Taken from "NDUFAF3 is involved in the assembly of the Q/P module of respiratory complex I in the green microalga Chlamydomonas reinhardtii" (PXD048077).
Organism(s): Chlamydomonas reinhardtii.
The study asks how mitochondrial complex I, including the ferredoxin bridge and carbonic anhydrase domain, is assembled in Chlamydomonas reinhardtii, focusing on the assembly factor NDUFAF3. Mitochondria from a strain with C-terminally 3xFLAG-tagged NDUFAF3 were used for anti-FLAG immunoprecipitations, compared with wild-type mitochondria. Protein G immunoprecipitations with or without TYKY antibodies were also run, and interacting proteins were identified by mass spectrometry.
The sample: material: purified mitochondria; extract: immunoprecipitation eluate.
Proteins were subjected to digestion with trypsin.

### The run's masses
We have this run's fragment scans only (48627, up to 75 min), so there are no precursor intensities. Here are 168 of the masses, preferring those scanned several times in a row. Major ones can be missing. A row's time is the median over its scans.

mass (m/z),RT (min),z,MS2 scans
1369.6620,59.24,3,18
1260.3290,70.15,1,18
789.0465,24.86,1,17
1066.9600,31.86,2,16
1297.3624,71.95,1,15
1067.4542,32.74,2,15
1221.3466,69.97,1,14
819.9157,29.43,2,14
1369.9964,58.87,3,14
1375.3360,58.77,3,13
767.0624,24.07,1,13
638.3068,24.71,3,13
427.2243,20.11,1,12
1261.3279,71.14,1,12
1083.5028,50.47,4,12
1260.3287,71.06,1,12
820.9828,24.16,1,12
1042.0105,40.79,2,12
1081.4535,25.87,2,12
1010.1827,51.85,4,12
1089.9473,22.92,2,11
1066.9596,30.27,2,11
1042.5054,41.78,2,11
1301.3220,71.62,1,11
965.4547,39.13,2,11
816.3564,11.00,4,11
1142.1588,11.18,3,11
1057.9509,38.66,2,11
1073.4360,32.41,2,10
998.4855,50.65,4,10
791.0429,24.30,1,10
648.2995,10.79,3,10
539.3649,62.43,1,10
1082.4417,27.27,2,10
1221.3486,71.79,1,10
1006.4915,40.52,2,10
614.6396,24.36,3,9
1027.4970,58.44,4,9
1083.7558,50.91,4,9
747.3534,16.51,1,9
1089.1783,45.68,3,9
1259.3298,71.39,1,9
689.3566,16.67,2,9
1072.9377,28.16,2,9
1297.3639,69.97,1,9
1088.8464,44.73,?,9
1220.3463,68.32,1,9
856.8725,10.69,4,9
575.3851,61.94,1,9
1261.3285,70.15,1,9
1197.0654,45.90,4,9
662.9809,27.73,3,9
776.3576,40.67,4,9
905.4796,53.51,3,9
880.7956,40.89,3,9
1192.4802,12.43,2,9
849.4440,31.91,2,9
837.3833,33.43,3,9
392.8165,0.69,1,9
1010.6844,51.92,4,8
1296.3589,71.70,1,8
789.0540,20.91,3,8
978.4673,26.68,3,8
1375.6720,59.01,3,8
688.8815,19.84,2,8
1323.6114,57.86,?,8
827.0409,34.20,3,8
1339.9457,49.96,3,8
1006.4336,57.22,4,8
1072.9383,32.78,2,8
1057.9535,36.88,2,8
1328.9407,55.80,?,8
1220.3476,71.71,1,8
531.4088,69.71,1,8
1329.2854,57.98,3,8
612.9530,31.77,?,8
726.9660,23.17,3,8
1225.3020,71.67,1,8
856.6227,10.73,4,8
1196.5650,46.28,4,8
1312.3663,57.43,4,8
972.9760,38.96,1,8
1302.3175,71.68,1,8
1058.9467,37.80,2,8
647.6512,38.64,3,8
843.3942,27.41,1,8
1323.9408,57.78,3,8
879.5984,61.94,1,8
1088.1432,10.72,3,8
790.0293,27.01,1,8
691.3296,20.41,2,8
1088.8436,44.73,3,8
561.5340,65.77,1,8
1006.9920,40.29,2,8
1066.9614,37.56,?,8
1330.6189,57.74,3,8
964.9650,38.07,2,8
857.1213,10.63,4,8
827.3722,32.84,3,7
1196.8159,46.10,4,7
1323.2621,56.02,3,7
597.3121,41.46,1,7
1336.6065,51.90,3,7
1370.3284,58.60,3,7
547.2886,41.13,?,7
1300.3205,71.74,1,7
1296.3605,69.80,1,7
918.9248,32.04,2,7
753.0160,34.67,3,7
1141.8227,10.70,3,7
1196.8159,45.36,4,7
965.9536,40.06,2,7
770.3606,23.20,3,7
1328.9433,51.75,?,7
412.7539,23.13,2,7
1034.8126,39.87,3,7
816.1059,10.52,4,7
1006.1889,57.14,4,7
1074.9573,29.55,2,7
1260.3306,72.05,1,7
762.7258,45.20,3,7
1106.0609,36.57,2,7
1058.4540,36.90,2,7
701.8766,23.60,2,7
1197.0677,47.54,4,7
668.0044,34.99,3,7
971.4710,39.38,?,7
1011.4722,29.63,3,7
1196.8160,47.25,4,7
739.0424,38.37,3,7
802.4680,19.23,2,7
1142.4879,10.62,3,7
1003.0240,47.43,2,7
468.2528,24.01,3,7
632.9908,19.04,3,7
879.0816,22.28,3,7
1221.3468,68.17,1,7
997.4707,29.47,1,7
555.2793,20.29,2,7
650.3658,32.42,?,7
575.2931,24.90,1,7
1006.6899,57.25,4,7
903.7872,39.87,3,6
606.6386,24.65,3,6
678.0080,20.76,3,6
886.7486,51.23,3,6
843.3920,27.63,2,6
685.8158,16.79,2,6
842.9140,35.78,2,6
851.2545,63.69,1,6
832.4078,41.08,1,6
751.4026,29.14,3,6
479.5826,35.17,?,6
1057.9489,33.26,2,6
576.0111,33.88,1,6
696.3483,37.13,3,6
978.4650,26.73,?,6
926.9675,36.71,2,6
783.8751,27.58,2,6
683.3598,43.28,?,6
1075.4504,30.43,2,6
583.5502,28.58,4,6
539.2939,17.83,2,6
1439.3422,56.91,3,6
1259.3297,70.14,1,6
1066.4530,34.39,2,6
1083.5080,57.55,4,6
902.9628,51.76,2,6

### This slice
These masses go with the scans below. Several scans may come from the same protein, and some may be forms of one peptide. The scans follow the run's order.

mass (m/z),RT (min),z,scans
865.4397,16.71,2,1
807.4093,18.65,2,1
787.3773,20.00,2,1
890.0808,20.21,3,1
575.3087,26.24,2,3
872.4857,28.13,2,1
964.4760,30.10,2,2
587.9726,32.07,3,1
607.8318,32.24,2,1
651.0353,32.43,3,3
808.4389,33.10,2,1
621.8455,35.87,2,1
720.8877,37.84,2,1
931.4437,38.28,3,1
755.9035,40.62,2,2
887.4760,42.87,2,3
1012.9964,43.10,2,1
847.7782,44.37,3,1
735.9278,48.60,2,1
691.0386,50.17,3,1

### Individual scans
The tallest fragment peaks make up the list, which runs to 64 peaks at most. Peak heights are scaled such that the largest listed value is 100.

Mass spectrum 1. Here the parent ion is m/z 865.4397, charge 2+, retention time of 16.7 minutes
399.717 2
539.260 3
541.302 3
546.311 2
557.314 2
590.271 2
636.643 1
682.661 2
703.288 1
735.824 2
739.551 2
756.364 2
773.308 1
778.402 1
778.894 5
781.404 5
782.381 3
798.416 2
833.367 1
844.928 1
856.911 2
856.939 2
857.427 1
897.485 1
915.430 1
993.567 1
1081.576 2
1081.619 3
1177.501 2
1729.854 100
Ions assigned: 781.404 is y7-NH3 | 1081.619 is y10 | 541.302 is y10++ | 557.314 is y4 | 856.911 is parent-NH3++ | 798.416 is y7 | 778.402 is y16++ | 833.367 is b10 | 897.485 is y8 | 993.567 is y9-NH3
What it could be:
1. SSGASSGDALVPSGPERR	90%

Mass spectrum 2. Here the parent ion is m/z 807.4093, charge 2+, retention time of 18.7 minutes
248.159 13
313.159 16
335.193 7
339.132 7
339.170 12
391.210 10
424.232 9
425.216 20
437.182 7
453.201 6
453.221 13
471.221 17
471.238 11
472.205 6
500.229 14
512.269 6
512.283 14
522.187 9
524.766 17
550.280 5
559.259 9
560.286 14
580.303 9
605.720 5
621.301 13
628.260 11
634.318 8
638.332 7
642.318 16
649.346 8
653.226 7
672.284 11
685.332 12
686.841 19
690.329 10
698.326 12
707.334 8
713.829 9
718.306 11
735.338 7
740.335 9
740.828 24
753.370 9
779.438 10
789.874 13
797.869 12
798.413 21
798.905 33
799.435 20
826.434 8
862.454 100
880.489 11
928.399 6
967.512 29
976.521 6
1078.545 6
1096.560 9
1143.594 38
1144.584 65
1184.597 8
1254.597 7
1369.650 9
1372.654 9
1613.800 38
Ions assigned: 862.454 is y8 | 1144.584 is y11 | 798.905 is parent-NH3++ | 798.413 is parent-H2O++ | 686.841 is y13++ | 248.159 is y2 | 621.301 is b6-NH3 | 339.170 is b3-NH3 | 335.193 is y3 | 638.332 is b6 | 735.338 is b7-NH3
What it could be:
1. QLNNPANPSLETSTK	90%

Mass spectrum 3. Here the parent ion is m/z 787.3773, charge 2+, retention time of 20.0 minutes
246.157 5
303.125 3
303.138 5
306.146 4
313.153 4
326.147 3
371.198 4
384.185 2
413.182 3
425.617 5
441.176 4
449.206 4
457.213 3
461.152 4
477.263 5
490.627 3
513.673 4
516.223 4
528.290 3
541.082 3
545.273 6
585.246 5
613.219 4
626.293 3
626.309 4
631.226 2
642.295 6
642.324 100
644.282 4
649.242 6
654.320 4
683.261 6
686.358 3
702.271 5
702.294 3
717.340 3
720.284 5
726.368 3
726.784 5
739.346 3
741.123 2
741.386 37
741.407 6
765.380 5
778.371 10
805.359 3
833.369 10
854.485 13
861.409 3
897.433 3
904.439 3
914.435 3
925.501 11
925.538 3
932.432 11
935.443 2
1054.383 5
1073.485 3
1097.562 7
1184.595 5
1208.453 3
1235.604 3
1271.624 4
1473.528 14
Ions assigned: 642.324 is y6 | 741.386 is y7 | 854.485 is y8 | 932.432 is b11 | 925.501 is y9 | 778.371 is parent-H2O++ | 833.369 is b10 | 1097.562 is y11 | 545.273 is y5 | 649.242 is b8 | 720.284 is b9 | 702.271 is b9-H2O | 1184.595 is y12 | 1271.624 is y13 | 303.125 is b4 | 904.439 is a11 | 914.435 is b11-H2O | 384.185 is y3-NH3 | 631.226 is b8-H2O
What it could be:
1. SSGASSGDALVPSGPER	99%

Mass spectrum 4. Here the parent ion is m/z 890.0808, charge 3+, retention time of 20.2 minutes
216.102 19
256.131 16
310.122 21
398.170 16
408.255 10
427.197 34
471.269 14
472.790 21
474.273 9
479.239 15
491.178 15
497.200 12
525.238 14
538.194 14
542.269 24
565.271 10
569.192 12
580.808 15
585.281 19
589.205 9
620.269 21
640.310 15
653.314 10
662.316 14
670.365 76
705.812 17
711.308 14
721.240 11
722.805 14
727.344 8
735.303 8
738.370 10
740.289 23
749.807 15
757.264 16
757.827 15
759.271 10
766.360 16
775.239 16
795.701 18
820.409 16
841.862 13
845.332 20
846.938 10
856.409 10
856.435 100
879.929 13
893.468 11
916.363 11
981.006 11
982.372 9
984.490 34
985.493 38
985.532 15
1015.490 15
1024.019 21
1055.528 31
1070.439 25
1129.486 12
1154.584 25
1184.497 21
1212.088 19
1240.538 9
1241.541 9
Ions assigned: 856.435 is y10 | 670.365 is y8 | 985.493 is y11 M+1 | 984.490 is y11 | 427.197 is b5-H2O | 1055.528 is y12 | 1184.497 is b15 | 471.269 is y5 | 727.344 is b9
What it could be:
1. AASSQPGAGGGGDGNMQAVAQGEGAAAAGPR	90%

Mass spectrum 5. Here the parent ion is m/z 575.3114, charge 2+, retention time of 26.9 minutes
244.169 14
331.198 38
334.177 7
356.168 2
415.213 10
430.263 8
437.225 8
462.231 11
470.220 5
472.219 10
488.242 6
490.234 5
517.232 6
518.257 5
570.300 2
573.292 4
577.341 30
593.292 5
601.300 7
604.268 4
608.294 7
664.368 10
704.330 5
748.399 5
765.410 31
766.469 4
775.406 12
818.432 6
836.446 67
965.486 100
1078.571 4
Ions assigned: 965.486 is y9 | 836.446 is y8 | 331.198 is y3 | 765.410 is y7 | 577.341 is y5 | 244.169 is y2 | 664.368 is y6 | 430.263 is y4 | 334.177 is int(SFV) | 818.432 is y8-H2O | 748.399 is y7-NH3 | 573.292 is b6 | 1078.571 is y10
What it could be:
1. AIEATSFVSPK	99%

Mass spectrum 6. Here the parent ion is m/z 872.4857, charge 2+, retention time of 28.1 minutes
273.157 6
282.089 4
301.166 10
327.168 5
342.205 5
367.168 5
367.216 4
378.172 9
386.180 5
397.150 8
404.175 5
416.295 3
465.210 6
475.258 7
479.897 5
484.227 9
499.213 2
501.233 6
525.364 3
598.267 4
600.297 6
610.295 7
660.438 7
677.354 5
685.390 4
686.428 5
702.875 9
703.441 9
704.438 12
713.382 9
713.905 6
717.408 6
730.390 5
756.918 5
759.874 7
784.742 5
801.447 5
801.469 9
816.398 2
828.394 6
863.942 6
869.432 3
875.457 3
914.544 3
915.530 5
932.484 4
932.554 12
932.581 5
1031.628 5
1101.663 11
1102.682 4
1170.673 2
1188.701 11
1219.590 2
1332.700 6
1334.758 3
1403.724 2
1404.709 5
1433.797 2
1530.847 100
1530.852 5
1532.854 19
Ions assigned: 1530.847 is y15 | 1101.663 is y10 | 1188.701 is y11 | 703.441 is y6 | 501.233 is int(PTGSSA) | 717.408 is y14++ | 801.447 is y7-NH3 | 686.428 is y6-NH3 | 756.918 is y15-H2O++ | 416.295 is y3 | 914.544 is y8-NH3 | 1170.673 is y11-H2O | 1433.797 is y14
What it could be:
1. NVPTGSSAVIDSTVLRK	90%

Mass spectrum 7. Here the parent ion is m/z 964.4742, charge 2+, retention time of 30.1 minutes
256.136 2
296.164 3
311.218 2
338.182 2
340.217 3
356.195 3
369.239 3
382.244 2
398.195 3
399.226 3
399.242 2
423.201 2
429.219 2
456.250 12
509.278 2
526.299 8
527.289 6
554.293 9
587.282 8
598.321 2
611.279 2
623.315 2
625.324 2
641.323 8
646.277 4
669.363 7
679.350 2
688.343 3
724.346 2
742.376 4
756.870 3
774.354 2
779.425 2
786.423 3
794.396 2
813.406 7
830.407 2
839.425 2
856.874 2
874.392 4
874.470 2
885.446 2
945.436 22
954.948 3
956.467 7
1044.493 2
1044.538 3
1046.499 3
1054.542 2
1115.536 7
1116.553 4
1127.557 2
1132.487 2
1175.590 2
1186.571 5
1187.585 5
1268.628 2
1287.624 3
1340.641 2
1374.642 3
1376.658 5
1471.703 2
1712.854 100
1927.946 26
Ions assigned: 1712.854 is y18 | 1927.946 is parent | 945.436 is y9 | 456.250 is y4 | 554.293 is b6 | 526.299 is a6 | 641.323 is b7 | 587.282 is y5 | 813.406 is b9 | 1115.536 is y11 | 1186.571 is y12 | 874.392 is y8 | 742.376 is b8 | 1374.642 is y14 | 1287.624 is y13 | 423.201 is b5-H2O | 623.315 is b7-H2O | 1044.493 is y10 | 1054.542 is b12
What it could be:
1. SQPAGLSTAAVATEGMPDPK	99%

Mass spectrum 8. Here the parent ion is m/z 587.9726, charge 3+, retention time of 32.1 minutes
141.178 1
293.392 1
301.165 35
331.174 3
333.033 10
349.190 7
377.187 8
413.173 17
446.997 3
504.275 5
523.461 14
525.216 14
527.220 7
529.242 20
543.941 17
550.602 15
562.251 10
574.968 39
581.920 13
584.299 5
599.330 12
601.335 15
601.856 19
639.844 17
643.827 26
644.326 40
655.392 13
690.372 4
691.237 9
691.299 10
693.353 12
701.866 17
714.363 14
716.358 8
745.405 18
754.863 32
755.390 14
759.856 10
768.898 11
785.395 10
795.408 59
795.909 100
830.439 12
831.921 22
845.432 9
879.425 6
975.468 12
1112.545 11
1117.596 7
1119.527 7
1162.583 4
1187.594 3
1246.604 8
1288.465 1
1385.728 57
Ions assigned: 795.909 is y14++ M+1 | 795.408 is y14++ | 1385.728 is y12 | 644.326 is b6-H2O | 301.165 is y6++ | 643.827 is y11++ | 601.335 is y6 | 693.353 is y12++ | 716.358 is y7 | 377.187 is b4 | 349.190 is a4 | 504.275 is y5 | 584.299 is y6-NH3
What it could be:
1. TAGFVWREVDPTGQAK	90%

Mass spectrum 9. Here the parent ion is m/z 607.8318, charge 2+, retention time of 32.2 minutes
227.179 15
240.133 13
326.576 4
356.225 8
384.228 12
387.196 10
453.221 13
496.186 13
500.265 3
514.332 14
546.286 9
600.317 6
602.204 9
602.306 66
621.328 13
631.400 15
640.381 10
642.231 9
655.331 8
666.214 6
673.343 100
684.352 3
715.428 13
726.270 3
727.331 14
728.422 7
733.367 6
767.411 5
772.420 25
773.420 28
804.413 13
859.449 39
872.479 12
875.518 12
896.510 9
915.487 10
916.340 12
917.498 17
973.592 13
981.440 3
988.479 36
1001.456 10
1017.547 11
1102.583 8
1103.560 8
Ions assigned: 673.343 is y6 | 602.306 is y5 | 859.449 is y8 | 988.479 is y9 | 772.420 is y7 | 227.179 is b2 | 356.225 is b3 | 655.331 is y6-H2O
What it could be:
1. LLESVAGPSWR	99%

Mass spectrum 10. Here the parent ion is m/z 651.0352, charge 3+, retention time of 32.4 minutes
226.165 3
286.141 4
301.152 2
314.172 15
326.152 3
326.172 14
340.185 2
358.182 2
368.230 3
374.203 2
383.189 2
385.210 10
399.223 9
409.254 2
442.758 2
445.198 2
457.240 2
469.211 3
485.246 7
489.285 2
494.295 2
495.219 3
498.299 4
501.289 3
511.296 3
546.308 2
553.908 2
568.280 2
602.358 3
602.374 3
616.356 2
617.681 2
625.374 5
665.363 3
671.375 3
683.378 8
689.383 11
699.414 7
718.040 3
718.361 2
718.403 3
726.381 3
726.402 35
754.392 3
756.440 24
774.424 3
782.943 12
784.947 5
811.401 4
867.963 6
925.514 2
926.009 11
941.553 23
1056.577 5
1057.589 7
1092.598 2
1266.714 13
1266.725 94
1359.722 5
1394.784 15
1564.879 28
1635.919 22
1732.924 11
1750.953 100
Ions assigned: no ion series assigned
What it could be: no confident match
Some peaks fit a peptide that may have been co-isolated: VVDALGQPIDGKGPLTNVR/3 at m/z 650.37, with 314.172 is b3 | 385.210 is b4 | 602.358 is y5 | 699.414 is y6 | 756.440 is y7 | 941.553 is y9 | 1056.577 is y10 | 1266.714 is y12 | 1394.784 is y13 | 1564.879 is y15 | 1635.919 is y16 | 1750.953 is y17

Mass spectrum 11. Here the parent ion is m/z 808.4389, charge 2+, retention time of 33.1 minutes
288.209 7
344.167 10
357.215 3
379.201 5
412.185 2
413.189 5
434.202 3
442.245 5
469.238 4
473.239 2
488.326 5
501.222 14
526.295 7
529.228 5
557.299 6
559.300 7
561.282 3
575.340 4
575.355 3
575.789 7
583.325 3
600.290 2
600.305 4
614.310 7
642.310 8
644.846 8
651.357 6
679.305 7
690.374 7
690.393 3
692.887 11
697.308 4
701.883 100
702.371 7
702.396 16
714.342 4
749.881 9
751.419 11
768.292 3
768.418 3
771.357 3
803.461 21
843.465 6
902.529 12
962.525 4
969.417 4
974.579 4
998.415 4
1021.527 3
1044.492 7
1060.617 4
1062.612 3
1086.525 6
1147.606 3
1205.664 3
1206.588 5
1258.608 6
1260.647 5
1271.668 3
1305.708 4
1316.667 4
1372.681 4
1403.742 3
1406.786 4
Against scan 6, this peptide measures about 128.09 Da lighter. Shifted by that mass: that scan's y6 to 575.355 (y5 here), y11 to 1060.617 (y10 here), y14 to 1305.708 (y13 here).
Ions assigned: 701.883 is y14++ | 803.461 is y7 | 902.529 is y8 | 751.419 is y15++ | 692.887 is y14-H2O++ | 644.846 is y13-NH3++ | 690.374 is y6 | 488.326 is y4 | 714.342 is b8 | 1305.708 is y13 | 1060.617 is y10 | 469.238 is b5 | 697.308 is b8-NH3 | 575.355 is y5
What it could be:
1. NVPTGSSAVIDSTVLR	99%

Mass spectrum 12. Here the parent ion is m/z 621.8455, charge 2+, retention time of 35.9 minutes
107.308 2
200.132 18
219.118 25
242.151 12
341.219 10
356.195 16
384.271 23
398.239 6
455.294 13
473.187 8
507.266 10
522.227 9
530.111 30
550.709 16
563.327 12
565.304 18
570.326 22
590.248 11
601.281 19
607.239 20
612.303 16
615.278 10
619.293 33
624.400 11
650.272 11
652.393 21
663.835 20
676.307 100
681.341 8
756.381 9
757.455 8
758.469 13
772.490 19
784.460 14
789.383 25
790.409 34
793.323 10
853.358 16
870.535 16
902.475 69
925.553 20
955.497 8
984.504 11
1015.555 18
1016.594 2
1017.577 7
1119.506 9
Ions assigned: 676.307 is y7 | 902.475 is y9 | 619.293 is y6 | 789.383 is y8 | 601.281 is y6-H2O | 1015.555 is y10 | 624.400 is b6 | 341.219 is b3 | 522.227 is y5
What it could be:
1. NILLIGPTGC[Carbamidomethyl]GK	99%

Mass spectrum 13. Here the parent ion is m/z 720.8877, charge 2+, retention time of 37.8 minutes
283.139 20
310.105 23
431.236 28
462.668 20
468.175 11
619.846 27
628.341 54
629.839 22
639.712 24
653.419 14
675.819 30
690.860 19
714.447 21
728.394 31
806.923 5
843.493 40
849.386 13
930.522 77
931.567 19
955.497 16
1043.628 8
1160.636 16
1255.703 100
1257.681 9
Ions assigned: 1255.703 is y11 | 930.522 is y8 | 628.341 is y11++ | 843.493 is y7 | 619.846 is y11-NH3++ | 714.447 is y6 | 283.139 is b3
What it could be:
1. ANPDLSEDVVLIR	99%

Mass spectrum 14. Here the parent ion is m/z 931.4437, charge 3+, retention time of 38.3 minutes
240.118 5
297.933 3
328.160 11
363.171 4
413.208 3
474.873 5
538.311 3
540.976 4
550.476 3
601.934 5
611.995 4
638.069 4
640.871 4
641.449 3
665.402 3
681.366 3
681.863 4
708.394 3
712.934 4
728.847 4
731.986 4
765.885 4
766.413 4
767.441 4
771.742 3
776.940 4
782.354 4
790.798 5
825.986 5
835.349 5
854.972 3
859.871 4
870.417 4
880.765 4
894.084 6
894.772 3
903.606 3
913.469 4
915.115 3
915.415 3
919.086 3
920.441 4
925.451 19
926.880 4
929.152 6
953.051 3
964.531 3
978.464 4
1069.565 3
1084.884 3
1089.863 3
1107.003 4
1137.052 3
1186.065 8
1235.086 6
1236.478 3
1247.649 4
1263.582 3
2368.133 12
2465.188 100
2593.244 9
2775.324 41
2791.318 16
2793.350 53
Ions assigned: 2465.188 is y24 | 925.451 is parent-H2O+++ | 2368.133 is y23 | 328.160 is b3 | 2593.244 is y25
What it could be:
1. QAQPPPVFAVSGLSEGPSEASDDLHEK	60%

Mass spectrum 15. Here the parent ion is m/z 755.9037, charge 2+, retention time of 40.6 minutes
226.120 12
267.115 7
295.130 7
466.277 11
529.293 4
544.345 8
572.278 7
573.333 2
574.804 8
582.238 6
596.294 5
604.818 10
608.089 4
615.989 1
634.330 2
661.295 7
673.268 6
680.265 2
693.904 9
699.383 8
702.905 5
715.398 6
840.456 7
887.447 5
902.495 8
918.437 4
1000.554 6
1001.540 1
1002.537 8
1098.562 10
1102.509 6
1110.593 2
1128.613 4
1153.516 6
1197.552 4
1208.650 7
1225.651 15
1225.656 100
Ions assigned: 1225.656 is y12 | 226.120 is int(PQ) | 604.818 is y12-NH3++ | 1208.650 is y12-NH3 | 715.398 is y7 | 1000.554 is y10 | 887.447 is y9 | 1128.613 is y11 | 573.333 is y5 | 1110.593 is y11-H2O
What it could be:
1. WVPQLGDAAEVVAR	90%

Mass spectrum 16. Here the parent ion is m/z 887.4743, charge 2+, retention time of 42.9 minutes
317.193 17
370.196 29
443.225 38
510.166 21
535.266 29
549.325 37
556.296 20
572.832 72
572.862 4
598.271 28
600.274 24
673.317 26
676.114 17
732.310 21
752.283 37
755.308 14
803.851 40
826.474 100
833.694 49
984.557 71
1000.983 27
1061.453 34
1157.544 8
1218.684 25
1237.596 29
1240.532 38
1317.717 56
Ions assigned: 826.474 is y8 | 984.557 is y10 | 1317.717 is y13 | 556.296 is b5 | 317.193 is y3
What it could be:
1. VVEEVSFSAPELVAAAR	90%

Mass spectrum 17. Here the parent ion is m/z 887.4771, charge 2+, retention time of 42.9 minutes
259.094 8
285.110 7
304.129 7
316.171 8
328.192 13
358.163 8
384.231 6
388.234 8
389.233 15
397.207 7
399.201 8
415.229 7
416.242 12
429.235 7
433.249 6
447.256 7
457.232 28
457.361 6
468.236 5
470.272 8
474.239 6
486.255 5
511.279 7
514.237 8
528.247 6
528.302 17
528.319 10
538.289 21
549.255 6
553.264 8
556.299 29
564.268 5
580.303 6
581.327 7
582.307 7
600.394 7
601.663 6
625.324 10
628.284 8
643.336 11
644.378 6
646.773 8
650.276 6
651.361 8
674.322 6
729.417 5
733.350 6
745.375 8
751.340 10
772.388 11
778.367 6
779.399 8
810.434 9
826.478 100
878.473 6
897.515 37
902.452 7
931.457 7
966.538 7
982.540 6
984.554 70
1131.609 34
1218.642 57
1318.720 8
Same precursor as scan 16 and at about the same time. The peaks in common include scan 16's b5, y8 and y10.
Ions assigned: 826.478 is y8 | 984.554 is y10 | 1218.642 is y12 | 897.515 is y9 | 1131.609 is y11 | 556.299 is b5 | 457.232 is b4 | 538.289 is b5-H2O | 528.302 is a5 | 328.192 is b3 | 643.336 is b6 | 772.388 is b7-H2O | 625.324 is b6-H2O | 358.163 is int(VEE) | 779.399 is y15-H2O++ | 388.234 is y4 | 259.094 is int(EE) | 470.272 is y5-NH3 | 600.394 is y6 | 966.538 is y10-H2O | 429.235 is a4 | 878.473 is parent-H2O++ | 729.417 is y7
What it could be:
1. VVEEVSFSAPELVAAAR	99%

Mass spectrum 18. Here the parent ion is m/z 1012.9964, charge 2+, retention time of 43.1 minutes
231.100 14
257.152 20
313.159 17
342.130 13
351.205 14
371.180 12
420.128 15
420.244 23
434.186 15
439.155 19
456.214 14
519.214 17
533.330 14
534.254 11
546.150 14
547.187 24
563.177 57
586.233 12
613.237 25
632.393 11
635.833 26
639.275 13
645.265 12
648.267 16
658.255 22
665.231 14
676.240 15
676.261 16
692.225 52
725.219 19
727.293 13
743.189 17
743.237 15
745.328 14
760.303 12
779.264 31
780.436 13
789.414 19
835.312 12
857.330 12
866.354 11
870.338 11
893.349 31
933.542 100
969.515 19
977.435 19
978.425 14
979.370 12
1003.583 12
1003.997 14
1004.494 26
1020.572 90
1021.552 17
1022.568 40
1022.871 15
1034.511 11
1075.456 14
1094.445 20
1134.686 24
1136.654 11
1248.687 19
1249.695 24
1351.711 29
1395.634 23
Ions assigned: 933.542 is y9 | 1020.572 is y10 | 1004.494 is parent-H2O++ M+1 | 1249.695 is y12 M+1 | 420.244 is y4 | 658.255 is b6-H2O | 1248.687 is y12 | 676.261 is b6 | 648.267 is a6 | 533.330 is y5 | 1003.997 is parent-H2O++ | 632.393 is y6
What it could be:
1. LSGC[Carbamidomethyl]EETDISPGFVLSSVK	90%

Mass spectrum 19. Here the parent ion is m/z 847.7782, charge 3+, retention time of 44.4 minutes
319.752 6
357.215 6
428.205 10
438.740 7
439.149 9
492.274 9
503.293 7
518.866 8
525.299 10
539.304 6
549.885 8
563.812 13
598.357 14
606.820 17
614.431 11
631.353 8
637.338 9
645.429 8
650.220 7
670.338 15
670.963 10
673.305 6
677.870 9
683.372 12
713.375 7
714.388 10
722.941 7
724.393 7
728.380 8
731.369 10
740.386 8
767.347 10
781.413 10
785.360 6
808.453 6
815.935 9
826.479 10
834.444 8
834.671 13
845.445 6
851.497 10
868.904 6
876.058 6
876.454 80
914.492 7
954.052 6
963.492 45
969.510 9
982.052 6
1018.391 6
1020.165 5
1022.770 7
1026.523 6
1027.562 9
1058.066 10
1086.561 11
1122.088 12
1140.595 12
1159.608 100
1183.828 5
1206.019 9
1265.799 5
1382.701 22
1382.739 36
Ions assigned: 1159.608 is y10 | 876.454 is y7 | 963.492 is y8 | 1382.701 is b13 | 670.338 is b6 | 1122.088 is y20++ | 1140.595 is b11 | 781.413 is b15-NH3++ | 767.347 is b7-H2O | 731.369 is b14-H2O++ | 740.386 is b14++ | 438.740 is y7++ | 503.293 is y4 | 785.360 is b7 | 357.215 is int(LDK)
What it could be:
1. AVQEELDKLGGLEPVSPEFNITR	90%

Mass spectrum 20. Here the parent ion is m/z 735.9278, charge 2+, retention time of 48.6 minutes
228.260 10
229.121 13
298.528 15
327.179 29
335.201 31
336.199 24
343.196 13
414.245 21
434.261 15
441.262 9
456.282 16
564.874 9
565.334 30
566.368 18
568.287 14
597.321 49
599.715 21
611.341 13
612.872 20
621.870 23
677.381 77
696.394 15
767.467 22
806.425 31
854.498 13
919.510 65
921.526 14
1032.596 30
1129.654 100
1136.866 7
Ions assigned: 1129.654 is y11 | 677.381 is y7 | 919.510 is y9 | 597.321 is int(PIIEGS) | 806.425 is y8 | 565.334 is y11++ | 1032.596 is y10 | 621.870 is y12++ | 612.872 is y12-H2O++ | 434.261 is y4 | 343.196 is int(GSVV) | 229.121 is b2
What it could be:
1. DLLPIIEGSVVSTK	99%

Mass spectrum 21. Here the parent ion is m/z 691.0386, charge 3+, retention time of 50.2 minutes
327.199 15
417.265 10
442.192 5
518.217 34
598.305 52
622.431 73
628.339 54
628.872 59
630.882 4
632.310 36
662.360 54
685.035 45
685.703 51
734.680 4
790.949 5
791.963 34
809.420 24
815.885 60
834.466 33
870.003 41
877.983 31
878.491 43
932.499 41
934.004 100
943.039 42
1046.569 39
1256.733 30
Ions assigned: 628.872 is y11++ | 685.035 is parent-H2O+++ | 878.491 is y16++ M+1 | 834.466 is y15++ | 877.983 is y16++ | 1256.733 is y11 | 790.949 is y14++
What it could be:
1. STQSSNPLVLIDEVDKLGR	60%

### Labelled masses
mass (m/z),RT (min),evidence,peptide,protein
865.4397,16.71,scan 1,SSGASSGDALVPSGPERR,Lon protease homolog (A0A2K3DPT0)
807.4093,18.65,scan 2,QLNNPANPSLETSTK,ycf78
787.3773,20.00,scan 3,SSGASSGDALVPSGPER,Lon protease homolog (A0A2K3DPT0)
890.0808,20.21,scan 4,AASSQPGAGGGGDGNMQAVAQGEGAAAAGPR,Uncharacterized protein (A8J0V9)
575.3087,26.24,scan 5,AIEATSFVSPK,hydroxymethylglutaryl-CoA lyase (A0A2K3D1S8)
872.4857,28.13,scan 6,NVPTGSSAVIDSTVLRK,ycf78
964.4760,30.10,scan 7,SQPAGLSTAAVATEGMPDPK,Uncharacterized protein (A8J0V9)
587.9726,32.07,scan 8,TAGFVWREVDPTGQAK,Mitochondrial NADH:ubiquinone oxidoreductase 16 kDa subunit (Q6QAY0)
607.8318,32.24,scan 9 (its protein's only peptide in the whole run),LLESVAGPSWR,Kinesin motor domain-containing protein (A0A2K3D6I6) (rests on one peptide)
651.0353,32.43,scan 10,unlabelled,-
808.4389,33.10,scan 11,NVPTGSSAVIDSTVLR,ycf78
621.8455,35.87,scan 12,NILLIGPTGC[Carbamidomethyl]GK,Uncharacterized protein (A0A2K3D2K1)
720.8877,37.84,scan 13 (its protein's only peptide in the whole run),ANPDLSEDVVLIR,AAA+ ATPase domain-containing protein (A0A2K3CYE9) (rests on one peptide)
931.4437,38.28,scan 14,QAQPPPVFAVSGLSEGPSEASDDLHEK (uncertain),"Uncharacterized protein (A0A2K3D2K1), if the peptide is right"
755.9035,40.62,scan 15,WVPQLGDAAEVVAR,hydroxymethylglutaryl-CoA lyase (A0A2K3D1S8)
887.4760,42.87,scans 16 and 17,VVEEVSFSAPELVAAAR,Uncharacterized protein (A0A2K3D2K1)
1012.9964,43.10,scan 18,LSGC[Carbamidomethyl]EETDISPGFVLSSVK,Tr-type G domain-containing protein (A0A2K3DPW5)
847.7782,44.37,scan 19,AVQEELDKLGGLEPVSPEFNITR,Lon protease homolog (A0A2K3DPT0)
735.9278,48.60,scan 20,DLLPIIEGSVVSTK,Uncharacterized protein (A0A2K3D2K1)
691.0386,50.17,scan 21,STQSSNPLVLIDEVDKLGR (uncertain),"Lon protease homolog (A0A2K3DPT0), if the peptide is right"

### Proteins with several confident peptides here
- Scans 1, 3 and 19: 3 peptides of Lon protease homolog (CHLRE_06g281350v5, A0A2K3DPT0). These scans cover residues 82-99 and 390-412 of its 1051 residues. Scan 21 may belong here too.
- Scans 2, 6 and 11: 3 peptides of Uncharacterized membrane protein ycf78 (ycf78, P36495). These scans cover residues 449-463 and 1296-1312 of its 1995 residues.
- Scans 4 and 7: 2 peptides of Uncharacterized protein (CHLRE_02g145452v5, A8J0V9). These scans cover residues 113-132 and 276-306 of its 349 residues.
- Scans 5 and 15: 2 peptides of hydroxymethylglutaryl-CoA lyase (CHLRE_12g485550v5, A0A2K3D1S8). These scans cover residues 84-108 of its 362 residues.
- Scans 12, 16, 17 and 20: 3 peptides of Uncharacterized protein (CHLRE_12g510900v5, A0A2K3D2K1). These scans cover residues 162-173, 386-399 and 508-524 of its 620 residues. Scan 14 may belong here too.